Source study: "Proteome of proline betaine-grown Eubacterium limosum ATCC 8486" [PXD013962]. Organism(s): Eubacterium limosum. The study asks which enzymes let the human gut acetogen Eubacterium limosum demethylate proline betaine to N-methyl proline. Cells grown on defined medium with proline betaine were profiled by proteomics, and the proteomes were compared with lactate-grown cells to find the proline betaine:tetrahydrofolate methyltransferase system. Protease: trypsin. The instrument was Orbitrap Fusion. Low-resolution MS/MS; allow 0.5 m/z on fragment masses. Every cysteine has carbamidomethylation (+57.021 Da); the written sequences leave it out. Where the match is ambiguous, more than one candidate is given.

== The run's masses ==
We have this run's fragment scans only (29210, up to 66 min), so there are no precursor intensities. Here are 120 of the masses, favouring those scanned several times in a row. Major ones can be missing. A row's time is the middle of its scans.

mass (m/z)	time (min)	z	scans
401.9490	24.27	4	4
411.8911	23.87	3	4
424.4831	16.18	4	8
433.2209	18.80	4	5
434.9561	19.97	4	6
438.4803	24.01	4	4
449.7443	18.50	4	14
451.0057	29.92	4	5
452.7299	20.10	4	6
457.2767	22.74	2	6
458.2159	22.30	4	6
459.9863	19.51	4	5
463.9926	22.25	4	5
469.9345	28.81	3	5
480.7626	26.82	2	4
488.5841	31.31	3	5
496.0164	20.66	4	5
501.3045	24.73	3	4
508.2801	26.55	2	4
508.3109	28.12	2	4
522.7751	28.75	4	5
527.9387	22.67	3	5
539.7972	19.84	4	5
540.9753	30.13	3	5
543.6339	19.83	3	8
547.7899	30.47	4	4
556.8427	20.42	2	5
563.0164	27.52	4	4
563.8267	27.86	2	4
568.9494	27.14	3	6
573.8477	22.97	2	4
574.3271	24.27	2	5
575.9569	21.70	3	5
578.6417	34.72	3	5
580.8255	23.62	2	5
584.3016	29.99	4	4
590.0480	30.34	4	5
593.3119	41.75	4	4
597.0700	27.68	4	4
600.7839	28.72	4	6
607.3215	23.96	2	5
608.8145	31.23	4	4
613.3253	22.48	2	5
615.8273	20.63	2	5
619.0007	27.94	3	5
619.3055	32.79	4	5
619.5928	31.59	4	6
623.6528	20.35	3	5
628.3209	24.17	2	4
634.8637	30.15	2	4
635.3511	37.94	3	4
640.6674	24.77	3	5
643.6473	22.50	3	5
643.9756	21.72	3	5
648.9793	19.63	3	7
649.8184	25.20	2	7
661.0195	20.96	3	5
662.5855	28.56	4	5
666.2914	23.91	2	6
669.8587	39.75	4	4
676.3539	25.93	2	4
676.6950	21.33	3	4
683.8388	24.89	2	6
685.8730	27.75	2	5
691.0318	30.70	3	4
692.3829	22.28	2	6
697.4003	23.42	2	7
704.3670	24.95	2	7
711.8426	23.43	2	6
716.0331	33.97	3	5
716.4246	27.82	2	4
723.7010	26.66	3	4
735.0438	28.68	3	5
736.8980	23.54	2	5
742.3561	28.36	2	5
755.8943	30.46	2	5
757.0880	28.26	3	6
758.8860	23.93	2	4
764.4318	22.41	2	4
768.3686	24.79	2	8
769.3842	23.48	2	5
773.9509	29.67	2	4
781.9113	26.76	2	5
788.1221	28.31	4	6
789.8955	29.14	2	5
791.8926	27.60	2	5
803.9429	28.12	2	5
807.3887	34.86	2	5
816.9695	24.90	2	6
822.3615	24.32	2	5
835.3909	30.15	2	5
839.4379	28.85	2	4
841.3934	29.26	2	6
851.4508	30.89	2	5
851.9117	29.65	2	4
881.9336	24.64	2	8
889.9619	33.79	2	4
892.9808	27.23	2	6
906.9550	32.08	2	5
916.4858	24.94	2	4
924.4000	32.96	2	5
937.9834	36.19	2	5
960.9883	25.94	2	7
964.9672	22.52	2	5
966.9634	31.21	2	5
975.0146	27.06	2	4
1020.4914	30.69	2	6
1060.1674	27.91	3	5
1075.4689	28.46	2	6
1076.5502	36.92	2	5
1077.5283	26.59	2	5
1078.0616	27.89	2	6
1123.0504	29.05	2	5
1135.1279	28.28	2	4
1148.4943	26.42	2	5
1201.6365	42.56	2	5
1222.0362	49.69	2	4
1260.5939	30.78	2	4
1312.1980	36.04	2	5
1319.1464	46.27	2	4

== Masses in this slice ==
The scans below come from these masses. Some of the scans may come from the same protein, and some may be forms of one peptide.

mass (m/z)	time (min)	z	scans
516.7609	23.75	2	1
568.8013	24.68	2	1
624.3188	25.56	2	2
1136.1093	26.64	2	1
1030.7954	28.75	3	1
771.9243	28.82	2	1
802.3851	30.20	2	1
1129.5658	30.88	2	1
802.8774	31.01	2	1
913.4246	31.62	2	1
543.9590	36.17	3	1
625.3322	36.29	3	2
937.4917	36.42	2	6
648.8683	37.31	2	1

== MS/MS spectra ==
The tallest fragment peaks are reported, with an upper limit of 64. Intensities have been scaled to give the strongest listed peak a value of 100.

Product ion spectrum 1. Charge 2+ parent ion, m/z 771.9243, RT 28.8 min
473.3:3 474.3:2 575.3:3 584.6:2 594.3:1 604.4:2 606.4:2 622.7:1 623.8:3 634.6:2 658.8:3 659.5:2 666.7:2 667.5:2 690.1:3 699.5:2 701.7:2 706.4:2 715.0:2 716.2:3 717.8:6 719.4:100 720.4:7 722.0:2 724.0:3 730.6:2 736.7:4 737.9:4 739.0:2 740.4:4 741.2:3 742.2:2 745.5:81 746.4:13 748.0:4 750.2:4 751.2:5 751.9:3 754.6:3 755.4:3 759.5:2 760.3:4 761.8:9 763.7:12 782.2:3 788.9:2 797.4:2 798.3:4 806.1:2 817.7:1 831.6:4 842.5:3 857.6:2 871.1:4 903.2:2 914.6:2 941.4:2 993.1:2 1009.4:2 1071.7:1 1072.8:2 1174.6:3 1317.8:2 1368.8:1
What each peak is: 473.3 [y4]; 604.4 [y5]; 831.6 [y7]; 1174.6 [y10]
Proposed sequence: IIAATNQNLMNAIR
Confidence in the match: 90%
Source protein: HTH-type transcriptional regulatory protein TyrR (PTZ04_13190, A0ABT5UQZ7)

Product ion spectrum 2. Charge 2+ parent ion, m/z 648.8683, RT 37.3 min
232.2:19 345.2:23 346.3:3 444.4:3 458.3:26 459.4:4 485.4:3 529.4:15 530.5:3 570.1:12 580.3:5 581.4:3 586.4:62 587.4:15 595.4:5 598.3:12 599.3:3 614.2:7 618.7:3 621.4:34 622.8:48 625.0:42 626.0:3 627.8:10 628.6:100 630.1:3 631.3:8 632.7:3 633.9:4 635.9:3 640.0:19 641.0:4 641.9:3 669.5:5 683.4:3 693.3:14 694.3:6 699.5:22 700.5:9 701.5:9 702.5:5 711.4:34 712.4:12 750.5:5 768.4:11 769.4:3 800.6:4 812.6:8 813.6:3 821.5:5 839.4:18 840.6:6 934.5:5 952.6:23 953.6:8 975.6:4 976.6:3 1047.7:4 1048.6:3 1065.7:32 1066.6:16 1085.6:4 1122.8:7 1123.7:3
What each peak is: 232.2 [y2]; 345.2 [y3]; 458.3 [y4]; 459.4 [y4 M+1]; 529.4 [y5]; 530.5 [y5 M+1]; 570.1 [y10^2]; 580.3 [b5-H2O]; 586.4 [y6]; 587.4 [y6 M+1]; 598.3 [b5]; 599.3 [b5 M+1]; 640.0 [parent-H2O^2]; 683.4 [a6]; 693.3 [b6-H2O]; 694.3 [b6-H2O M+1]; 699.5 [y7]; 700.5 [y7 M+1]; 711.4 [b6]; 712.4 [b6 M+1]; 750.5 [b7-H2O]; 768.4 [b7]; 769.4 [b7 M+1]; 812.6 [y8]; 813.6 [y8 M+1]; 821.5 [b8-H2O]; 839.4 [b8]; 840.6 [b8 M+1]; 934.5 [b9-H2O]; 952.6 [b9]; 953.6 [b9 M+1]; 975.6 [y9]; 1047.7 [b10-H2O]; 1048.6 [b10-H2O M+1]; 1065.7 [b10]; 1066.6 [b10 M+1]; 1122.8 [b11]; 1123.7 [b11 M+1]
Proposed sequence: ASYYLLGALLGR
Confidence in the match: 99%
Source protein: UDP-N-acetylglucosamine 1-carboxyvinyltransferase (murA, A0AAC9QS47)

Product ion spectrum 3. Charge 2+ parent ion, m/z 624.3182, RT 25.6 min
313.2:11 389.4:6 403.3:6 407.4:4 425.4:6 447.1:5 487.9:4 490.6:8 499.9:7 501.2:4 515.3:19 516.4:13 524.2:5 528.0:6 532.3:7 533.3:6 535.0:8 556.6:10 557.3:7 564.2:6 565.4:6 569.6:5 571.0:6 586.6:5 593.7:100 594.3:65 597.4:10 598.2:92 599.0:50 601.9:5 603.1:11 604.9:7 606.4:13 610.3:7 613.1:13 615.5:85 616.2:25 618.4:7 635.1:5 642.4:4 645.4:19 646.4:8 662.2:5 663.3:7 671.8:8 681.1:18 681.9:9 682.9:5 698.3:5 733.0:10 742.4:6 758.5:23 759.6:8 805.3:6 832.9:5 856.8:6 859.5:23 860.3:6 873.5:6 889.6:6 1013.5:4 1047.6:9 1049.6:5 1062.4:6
What each peak is: 403.3 [y4]; 515.3 [y5-NH3 or y10-H2O^2]; 532.3 [y5]; 615.5 [parent-H2O^2]; 645.4 [y6]; 646.4 [y6 M+1]; 698.3 [b7-H2O]; 758.5 [y7]; 759.6 [y7 M+1]; 859.5 [y8]; 1013.5 [b10-NH3]; 1047.6 [y10]
Proposed sequence: AEGMTIIENAAK
Confidence in the match: 99%
Source protein: UDP-N-acetylglucosamine 1-carboxyvinyltransferase (murA, A0AAC9QS47)

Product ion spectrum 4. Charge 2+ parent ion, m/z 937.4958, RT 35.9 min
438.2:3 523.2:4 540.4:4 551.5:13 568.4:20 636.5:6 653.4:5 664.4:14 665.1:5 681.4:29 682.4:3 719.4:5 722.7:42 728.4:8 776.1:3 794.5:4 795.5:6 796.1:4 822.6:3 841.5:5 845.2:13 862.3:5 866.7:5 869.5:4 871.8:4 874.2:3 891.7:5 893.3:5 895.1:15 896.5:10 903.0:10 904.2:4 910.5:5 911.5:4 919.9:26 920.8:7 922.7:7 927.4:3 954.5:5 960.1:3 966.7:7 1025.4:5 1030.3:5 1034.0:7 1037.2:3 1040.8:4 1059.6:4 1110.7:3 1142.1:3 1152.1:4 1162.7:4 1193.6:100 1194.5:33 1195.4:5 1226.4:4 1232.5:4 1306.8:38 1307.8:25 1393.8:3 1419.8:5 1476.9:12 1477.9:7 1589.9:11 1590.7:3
What each peak is: 438.2 [b5-NH3]; 551.5 [b6-NH3]; 568.4 [y5 or b6]; 653.4 [a7]; 664.4 [b7-NH3]; 681.4 [b7]; 682.4 [b7 M+1]; 728.4 [y6]; 841.5 [y7]; 845.2 [y16^2]; 954.5 [y8]; 1193.6 [y11]; 1194.5 [y11 M+1]; 1306.8 [y12]; 1307.8 [y12 M+1]; 1393.8 [b14]; 1419.8 [y13]; 1476.9 [y14]; 1477.9 [y14 M+1]; 1589.9 [y15]; 1590.7 [y15 M+1]
Proposed sequence: NAVLGIIPAAILCSCSSK
Confidence in the match: 99%
Source protein: UDP-N-acetylglucosamine 1-carboxyvinyltransferase (murA, A0AAC9QS47)

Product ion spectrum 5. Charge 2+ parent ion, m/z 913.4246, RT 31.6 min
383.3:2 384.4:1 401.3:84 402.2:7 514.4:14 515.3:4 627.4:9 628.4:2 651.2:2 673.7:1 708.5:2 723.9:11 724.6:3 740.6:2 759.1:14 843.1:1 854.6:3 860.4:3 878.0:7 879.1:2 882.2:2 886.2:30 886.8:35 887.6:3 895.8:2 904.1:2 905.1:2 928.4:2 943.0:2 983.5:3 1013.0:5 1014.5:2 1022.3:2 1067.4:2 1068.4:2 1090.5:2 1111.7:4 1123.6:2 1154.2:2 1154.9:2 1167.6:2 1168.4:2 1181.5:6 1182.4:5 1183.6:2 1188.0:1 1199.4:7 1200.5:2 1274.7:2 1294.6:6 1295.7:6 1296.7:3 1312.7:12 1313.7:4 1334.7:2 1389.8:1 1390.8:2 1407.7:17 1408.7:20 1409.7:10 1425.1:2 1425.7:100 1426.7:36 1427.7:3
What each peak is: 401.3 [y3]; 402.2 [y3 M+1]; 514.4 [y4]; 515.3 [y4 M+1]; 627.4 [y5]; 628.4 [y5 M+1]; 854.6 [y7]; 983.5 [y8]; 1068.4 [b8-H2O]; 1111.7 [y9]; 1181.5 [b9-H2O]; 1199.4 [b9]; 1200.5 [b9 M+1]; 1294.6 [b10-H2O]; 1295.7 [b10-NH3]; 1296.7 [b10-NH3 M+1]; 1312.7 [b10]; 1313.7 [b10 M+1]; 1407.7 [b11-H2O]; 1408.7 [b11-NH3]; 1409.7 [b11-NH3 M+1]; 1425.7 [b11]; 1426.7 [b11 M+1]
Proposed sequence: ECFDYQENILIPER
Confidence in the match: 99%
Source protein: Amino-acid carrier protein AlsT (alsT_4, A0A6N3G815)

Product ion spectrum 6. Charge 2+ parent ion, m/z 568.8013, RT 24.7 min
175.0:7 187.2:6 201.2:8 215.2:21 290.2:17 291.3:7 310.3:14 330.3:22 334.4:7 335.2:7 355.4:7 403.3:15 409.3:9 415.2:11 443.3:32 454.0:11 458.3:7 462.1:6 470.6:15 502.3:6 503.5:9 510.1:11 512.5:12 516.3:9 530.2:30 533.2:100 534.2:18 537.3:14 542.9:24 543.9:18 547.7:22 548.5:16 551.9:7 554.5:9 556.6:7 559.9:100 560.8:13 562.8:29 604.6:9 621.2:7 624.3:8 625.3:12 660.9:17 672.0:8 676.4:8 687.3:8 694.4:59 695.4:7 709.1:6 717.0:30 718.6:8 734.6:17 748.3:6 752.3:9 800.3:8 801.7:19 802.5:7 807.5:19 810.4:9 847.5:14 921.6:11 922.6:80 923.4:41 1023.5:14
What each peak is: 187.2 [a2]; 215.2 [b2]; 290.2 [y2]; 330.3 [b3]; 403.3 [y3]; 443.3 [b4]; 462.1 [y7^2]; 512.5 [y8^2]; 559.9 [parent-H2O^2]; 676.4 [y5-H2O]; 694.4 [y5]; 695.4 [y5 M+1]; 734.6 [b6]; 807.5 [y6]; 847.5 [b7]; 922.6 [y7]; 923.4 [y7 M+1]; 1023.5 [y8]
Proposed sequence: ITDIQYIDR
Confidence in the match: 99%
Source protein: UDP-N-acetylglucosamine 1-carboxyvinyltransferase (murA, A0AAC9QS47)

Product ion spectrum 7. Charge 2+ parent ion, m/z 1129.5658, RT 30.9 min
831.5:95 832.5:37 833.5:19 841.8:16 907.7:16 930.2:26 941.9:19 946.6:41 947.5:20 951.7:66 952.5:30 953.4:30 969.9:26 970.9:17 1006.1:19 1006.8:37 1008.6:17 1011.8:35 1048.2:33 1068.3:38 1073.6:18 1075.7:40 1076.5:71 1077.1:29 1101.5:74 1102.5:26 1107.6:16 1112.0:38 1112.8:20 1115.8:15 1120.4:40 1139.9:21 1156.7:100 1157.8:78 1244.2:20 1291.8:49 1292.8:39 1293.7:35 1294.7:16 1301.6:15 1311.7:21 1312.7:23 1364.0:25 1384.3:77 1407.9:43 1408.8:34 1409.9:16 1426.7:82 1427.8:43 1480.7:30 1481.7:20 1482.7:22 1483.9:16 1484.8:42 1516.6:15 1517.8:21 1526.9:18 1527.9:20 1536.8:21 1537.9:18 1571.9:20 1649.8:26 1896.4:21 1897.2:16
What each peak is: 831.5 [y9]; 832.5 [y9 M+1]; 946.6 [y10]; 947.5 [y10 M+1]; 1006.1 [y20^2]; 1073.6 [a10]; 1101.5 [b10]; 1102.5 [b10 M+1]; 1120.4 [parent-H2O^2]; 1156.7 [y12]; 1157.8 [y12 M+1]; 1293.7 [y13]; 1294.7 [y13 M+1]; 1311.7 [b12]; 1407.9 [y15]; 1408.8 [y15 M+1]; 1426.7 [b13]; 1427.8 [b13 M+1]; 1536.8 [y16]; 1537.9 [y16 M+1]; 1649.8 [y17]
Proposed sequence: MDTFIIEGGHPLN[Deamidated]GEVAISGAK via the M+1 peak
Confidence in the match: 30%
Alternatives: something else, probability 70%
Source protein: UDP-N-acetylglucosamine 1-carboxyvinyltransferase (murA, A0AAC9QS47), if the peptide is right

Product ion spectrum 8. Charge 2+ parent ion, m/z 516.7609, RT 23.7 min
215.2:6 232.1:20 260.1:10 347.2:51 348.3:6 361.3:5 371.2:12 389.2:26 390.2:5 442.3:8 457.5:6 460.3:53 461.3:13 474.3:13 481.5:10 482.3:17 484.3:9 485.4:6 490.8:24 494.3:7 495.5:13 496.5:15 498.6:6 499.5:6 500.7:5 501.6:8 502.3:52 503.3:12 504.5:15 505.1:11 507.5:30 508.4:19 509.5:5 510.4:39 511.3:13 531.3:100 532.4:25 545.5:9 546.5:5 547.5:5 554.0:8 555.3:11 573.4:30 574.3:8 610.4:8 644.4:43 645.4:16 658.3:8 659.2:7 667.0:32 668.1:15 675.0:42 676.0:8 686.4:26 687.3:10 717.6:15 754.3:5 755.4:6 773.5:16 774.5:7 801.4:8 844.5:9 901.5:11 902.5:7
What each peak is: 215.2 [y2-NH3]; 232.1 [y2 or a3]; 260.1 [b3]; 347.2 [y3]; 361.3 [a4]; 371.2 [b4-H2O]; 389.2 [b4]; 390.2 [b4 M+1]; 460.3 [y4]; 461.3 [y4 M+1]; 474.3 [a5]; 484.3 [b5-H2O]; 502.3 [b5]; 503.3 [b5 M+1]; 507.5 [parent-H2O^2]; 531.3 [y5]; 532.4 [y5 M+1]; 555.3 [b6-H2O]; 573.4 [b6]; 574.3 [b6 M+1]; 644.4 [y6]; 645.4 [y6 M+1]; 686.4 [b7]; 687.3 [b7 M+1]; 755.4 [y7-H2O]; 773.5 [y7]; 774.5 [y7 M+1]; 801.4 [b8]; 844.5 [y8]; 901.5 [y9]; 902.5 [y9 M+1]
Proposed sequence: MGAEIAIN[Deamidated]GR
Confidence in the match: 99%
Source protein: UDP-N-acetylglucosamine 1-carboxyvinyltransferase (murA, A0AAC9QS47)

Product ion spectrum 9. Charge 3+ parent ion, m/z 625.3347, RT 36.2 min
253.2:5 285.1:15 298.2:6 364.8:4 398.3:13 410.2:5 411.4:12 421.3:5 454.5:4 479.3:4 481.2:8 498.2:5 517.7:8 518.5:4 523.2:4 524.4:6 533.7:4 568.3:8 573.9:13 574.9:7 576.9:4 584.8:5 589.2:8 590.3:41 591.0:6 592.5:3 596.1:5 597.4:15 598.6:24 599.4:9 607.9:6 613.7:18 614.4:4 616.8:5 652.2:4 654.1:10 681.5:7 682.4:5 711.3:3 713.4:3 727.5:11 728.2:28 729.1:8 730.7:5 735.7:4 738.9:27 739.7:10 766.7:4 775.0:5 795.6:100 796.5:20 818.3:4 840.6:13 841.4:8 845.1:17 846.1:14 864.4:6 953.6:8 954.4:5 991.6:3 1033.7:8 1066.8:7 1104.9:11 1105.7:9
The same neutral mass as scan 4, at another charge and at about the same time. The peaks in common include scan 4's b7, y6, y7 and y16^2.
What each peak is: 285.1 [b3]; 364.8 [y6^2]; 398.3 [b4]; 421.3 [y7^2]; 481.2 [y4]; 568.3 [y5]; 573.9 [b12^2]; 597.4 [y11^2]; 654.1 [b13^2 or y12^2]; 681.5 [b7]; 711.3 [y6-NH3]; 728.2 [y6]; 729.1 [y6 M+1]; 738.9 [y14^2]; 795.6 [y15^2]; 841.4 [y7]; 845.1 [y16^2]; 1033.7 [b11]
Proposed sequence: NAVLGIIPAAILCSCSSK
Confidence in the match: 99%
Source protein: UDP-N-acetylglucosamine 1-carboxyvinyltransferase (murA, A0AAC9QS47)

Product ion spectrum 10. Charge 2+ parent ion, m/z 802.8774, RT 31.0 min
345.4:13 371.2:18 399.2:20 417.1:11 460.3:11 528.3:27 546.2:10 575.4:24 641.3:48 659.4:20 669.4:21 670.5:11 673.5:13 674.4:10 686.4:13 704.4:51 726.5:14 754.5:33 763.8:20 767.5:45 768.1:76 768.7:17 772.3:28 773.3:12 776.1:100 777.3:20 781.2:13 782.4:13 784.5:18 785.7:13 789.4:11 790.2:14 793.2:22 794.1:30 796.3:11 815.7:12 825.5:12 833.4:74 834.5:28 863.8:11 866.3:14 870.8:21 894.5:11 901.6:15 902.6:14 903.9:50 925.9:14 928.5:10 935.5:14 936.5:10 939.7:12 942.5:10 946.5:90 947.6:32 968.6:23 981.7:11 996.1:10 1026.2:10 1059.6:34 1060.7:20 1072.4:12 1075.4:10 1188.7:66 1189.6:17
What each peak is: 345.4 [y3]; 399.2 [b4-H2O]; 417.1 [b4 or y7^2]; 460.3 [y4]; 528.3 [b5-H2O]; 546.2 [b5]; 575.4 [y5]; 641.3 [b6-H2O]; 659.4 [b6]; 686.4 [y6-H2O]; 704.4 [y6]; 754.5 [b7-H2O]; 794.1 [parent-H2O^2]; 833.4 [y7]; 834.5 [y7 M+1]; 901.6 [b8]; 928.5 [y8-H2O]; 946.5 [y8]; 947.6 [y8 M+1]; 1059.6 [y9]; 1060.7 [y9 M+1]; 1188.7 [y10]; 1189.6 [y10 M+1]
Proposed sequence: EMGVEIIEEDN[Deamidated]GIR
Confidence in the match: 98%
Source protein: UDP-N-acetylglucosamine 1-carboxyvinyltransferase (murA, A0AAC9QS47)

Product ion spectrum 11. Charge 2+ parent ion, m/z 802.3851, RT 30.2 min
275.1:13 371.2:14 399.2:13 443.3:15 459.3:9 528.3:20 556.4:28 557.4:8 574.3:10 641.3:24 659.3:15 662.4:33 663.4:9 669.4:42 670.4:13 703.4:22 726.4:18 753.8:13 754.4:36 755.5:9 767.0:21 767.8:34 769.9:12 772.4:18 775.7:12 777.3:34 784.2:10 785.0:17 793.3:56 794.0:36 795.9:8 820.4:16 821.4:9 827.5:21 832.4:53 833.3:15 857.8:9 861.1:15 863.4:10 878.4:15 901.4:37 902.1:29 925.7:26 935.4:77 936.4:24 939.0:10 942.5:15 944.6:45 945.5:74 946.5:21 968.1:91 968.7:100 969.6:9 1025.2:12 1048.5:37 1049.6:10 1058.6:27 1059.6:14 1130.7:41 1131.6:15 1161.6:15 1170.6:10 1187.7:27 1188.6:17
What each peak is: 399.2 [b4-H2O]; 459.3 [y4]; 528.3 [b5-H2O]; 556.4 [y5-H2O]; 557.4 [y5-H2O M+1]; 574.3 [y5]; 641.3 [b6-H2O]; 659.3 [b6]; 703.4 [y6]; 754.4 [b7-H2O]; 755.5 [b7-H2O M+1]; 772.4 [b7]; 793.3 [parent-H2O^2]; 832.4 [y7]; 833.3 [y7 M+1]; 901.4 [b8]; 945.5 [y8]; 946.5 [y8 M+1]; 1058.6 [y9]; 1059.6 [y9 M+1]; 1170.6 [y10-NH3]; 1187.7 [y10]; 1188.6 [y10 M+1]
Proposed sequence: EMGVEIIEEDNGIR
Confidence in the match: 99%
Source protein: UDP-N-acetylglucosamine 1-carboxyvinyltransferase (murA, A0AAC9QS47)

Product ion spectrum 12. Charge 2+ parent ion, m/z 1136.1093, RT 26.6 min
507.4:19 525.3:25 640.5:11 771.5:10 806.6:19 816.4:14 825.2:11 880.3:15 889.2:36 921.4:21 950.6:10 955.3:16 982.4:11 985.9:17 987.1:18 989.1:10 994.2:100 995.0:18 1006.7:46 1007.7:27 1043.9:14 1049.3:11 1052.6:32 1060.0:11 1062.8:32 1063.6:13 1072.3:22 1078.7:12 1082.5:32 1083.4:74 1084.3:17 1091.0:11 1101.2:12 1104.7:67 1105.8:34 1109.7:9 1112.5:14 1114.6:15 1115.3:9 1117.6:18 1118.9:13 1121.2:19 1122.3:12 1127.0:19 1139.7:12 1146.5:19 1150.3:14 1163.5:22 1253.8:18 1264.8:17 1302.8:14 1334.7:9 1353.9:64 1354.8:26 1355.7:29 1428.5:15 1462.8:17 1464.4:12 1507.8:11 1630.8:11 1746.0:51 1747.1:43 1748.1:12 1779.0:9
What each peak is: 507.4 [y4-H2O]; 525.3 [y4]; 640.5 [y5]; 889.2 [y16^2]; 994.2 [y18^2]; 1006.7 [y8]; 1007.7 [y8 M+1]; 1043.9 [y19^2]; 1062.8 [b20^2]; 1104.7 [y9-NH3]; 1105.8 [y9-NH3 M+1]; 1127.0 [parent-H2O^2]; 1264.8 [b13]; 1630.8 [b16]; 1746.0 [b17]; 1747.1 [b17 M+1]
Proposed sequence: AIVPLPGGCNIGDRPIDQHIK via the M+1 peak
Confidence in the match: 80%
Alternatives: something else, probability 20%
Source protein: UDP-N-acetylglucosamine 1-carboxyvinyltransferase (murA, A0AAC9QS47), if the peptide is right

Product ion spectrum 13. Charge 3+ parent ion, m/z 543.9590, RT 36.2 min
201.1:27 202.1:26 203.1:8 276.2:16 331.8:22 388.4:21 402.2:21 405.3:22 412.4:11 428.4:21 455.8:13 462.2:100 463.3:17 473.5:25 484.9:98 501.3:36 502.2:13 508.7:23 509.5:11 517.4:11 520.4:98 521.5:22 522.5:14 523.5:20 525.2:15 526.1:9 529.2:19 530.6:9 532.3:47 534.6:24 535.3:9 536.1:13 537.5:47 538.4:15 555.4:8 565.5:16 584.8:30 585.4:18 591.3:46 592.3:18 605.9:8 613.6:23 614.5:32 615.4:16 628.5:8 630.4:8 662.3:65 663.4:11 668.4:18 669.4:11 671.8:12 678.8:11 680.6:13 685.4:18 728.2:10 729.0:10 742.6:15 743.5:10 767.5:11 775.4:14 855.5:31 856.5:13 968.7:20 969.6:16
What each peak is: 276.2 [y2]; 331.8 [y6^2]; 402.2 [b5]; 405.3 [y3]; 428.4 [b10^2]; 462.2 [y4]; 463.3 [y4 M+1]; 473.5 [y9^2]; 484.9 [b11^2]; 501.3 [b6]; 502.2 [b6 M+1]; 508.7 [y10^2]; 520.4 [b12^2]; 565.5 [y11^2]; 584.8 [b13^2]; 591.3 [y5]; 592.3 [y5 M+1]; 613.6 [b14^2]; 614.5 [b7 or y12^2]; 662.3 [y6]; 663.4 [y6 M+1]; 680.6 [y13^2]; 685.4 [b8]; 775.4 [y7]; 855.5 [b10]; 856.5 [b10 M+1]; 968.7 [b11]
Proposed sequence: AGAAMVIAGLIAEGETR
Confidence in the match: 99%
Source protein: UDP-N-acetylglucosamine 1-carboxyvinyltransferase (murA, A0AAC9QS47)

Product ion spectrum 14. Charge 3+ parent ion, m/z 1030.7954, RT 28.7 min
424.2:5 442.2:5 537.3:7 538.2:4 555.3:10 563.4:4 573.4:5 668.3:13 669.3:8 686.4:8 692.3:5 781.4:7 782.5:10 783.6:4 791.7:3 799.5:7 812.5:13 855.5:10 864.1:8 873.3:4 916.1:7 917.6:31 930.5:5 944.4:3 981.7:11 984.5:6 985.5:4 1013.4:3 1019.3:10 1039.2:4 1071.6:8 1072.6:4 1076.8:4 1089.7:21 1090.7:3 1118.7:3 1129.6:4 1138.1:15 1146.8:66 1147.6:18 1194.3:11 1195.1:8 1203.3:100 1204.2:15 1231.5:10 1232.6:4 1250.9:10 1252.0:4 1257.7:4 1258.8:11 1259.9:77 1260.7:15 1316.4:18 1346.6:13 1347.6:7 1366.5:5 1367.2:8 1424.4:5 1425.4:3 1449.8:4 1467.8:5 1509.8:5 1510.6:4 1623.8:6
What each peak is: 442.2 [b4-H2O]; 555.3 [b5-H2O]; 563.4 [y5]; 573.4 [b5]; 668.3 [b6-H2O]; 686.4 [b6]; 692.3 [y6]; 781.4 [b7-H2O]; 782.5 [b7-NH3 or b14-H2O^2]; 791.7 [b14^2]; 799.5 [b7]; 812.5 [y13^2]; 855.5 [y7]; 864.1 [b15-H2O^2]; 873.3 [b15^2]; 917.6 [y15^2]; 930.5 [b16^2]; 981.7 [y16^2]; 984.5 [y8]; 985.5 [y8 M+1]; 1039.2 [y17^2]; 1071.6 [y9]; 1072.6 [y9 M+1]; 1089.7 [y18^2]; 1118.7 [b19^2]; 1129.6 [b10]; 1146.8 [y19^2]; 1194.3 [y20-H2O^2]; 1203.3 [y20^2]; 1231.5 [y10]; 1232.6 [y10 M+1]; 1250.9 [y21-H2O^2]; 1257.7 [b11]; 1259.9 [y21^2]; 1316.4 [y22^2]; 1346.6 [y11]; 1347.6 [y11 M+1]; 1424.4 [y24^2]; 1449.8 [b13-H2O]; 1467.8 [b13]; 1509.8 [y12]; 1623.8 [y13]
Proposed sequence: ENDTLIINTDKPINYDCSEYEEETGK
Confidence in the match: 99%
Source protein: UDP-N-acetylglucosamine 1-carboxyvinyltransferase (murA, A0AAC9QS47)

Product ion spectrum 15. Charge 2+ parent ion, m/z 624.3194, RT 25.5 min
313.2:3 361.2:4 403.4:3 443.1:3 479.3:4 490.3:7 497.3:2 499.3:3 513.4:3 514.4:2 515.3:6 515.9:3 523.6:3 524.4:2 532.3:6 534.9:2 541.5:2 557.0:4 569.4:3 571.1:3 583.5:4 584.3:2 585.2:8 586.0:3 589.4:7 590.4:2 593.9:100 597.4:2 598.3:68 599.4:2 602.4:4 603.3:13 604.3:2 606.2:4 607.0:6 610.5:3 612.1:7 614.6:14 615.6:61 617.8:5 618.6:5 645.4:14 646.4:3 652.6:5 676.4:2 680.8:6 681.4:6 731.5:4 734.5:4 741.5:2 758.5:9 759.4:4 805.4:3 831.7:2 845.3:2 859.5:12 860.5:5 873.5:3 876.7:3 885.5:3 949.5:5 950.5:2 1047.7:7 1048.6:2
The same precursor as scan 3 and at about the same time. Recurring here: that scan's y4, y5, y6, y7, y8 and y10.
What each peak is: 361.2 [a4]; 403.4 [y4]; 490.3 [b5]; 532.3 [y5]; 585.2 [b6-H2O]; 603.3 [b6]; 604.3 [b6 M+1]; 615.6 [parent-H2O^2]; 645.4 [y6]; 646.4 [y6 M+1]; 741.5 [y7-NH3]; 758.5 [y7]; 759.4 [y7 M+1]; 859.5 [y8]; 860.5 [y8 M+1]; 1047.7 [y10]; 1048.6 [y10 M+1]
Proposed sequence: AEGMTIIENAAK
Confidence in the match: 99%
Source protein: UDP-N-acetylglucosamine 1-carboxyvinyltransferase (murA, A0AAC9QS47)

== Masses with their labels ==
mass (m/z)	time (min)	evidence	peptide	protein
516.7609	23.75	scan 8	MGAEIAIN[Deamidated]GR	murA
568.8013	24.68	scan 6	ITDIQYIDR	murA
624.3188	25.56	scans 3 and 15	AEGMTIIENAAK	murA
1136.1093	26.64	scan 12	AIVPLPGGCNIGDRPIDQHIK via the M+1 peak (uncertain)	murA, if the peptide is right
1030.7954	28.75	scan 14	ENDTLIINTDKPINYDCSEYEEETGK	murA
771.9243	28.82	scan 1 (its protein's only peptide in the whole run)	IIAATNQNLMNAIR	HTH-type transcriptional regulatory protein TyrR (A0ABT5UQZ7) (rests on one peptide)
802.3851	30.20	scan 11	EMGVEIIEEDNGIR	murA
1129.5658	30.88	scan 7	MDTFIIEGGHPLN[Deamidated]GEVAISGAK via the M+1 peak (only a guess)	murA, if the peptide is right
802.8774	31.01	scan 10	EMGVEIIEEDN[Deamidated]GIR	murA
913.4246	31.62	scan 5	ECFDYQENILIPER	Amino-acid carrier protein AlsT (A0A6N3G815)
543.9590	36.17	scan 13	AGAAMVIAGLIAEGETR	murA
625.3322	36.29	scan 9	NAVLGIIPAAILCSCSSK	murA
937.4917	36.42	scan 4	NAVLGIIPAAILCSCSSK	murA
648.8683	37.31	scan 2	ASYYLLGALLGR	murA

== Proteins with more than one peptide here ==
- Scans 2, 3, 4, 6, 8, 9, 10, 11, 13, 14 and 15: 8 peptides of UDP-N-acetylglucosamine 1-carboxyvinyltransferase (murA, A0AAC9QS47). These scans cover residues 23-40, 67-92, 95-106, 178-189, 270-283, 342-351 and 373-398 of its 425 residues. Scans 7 and 12 may belong here too.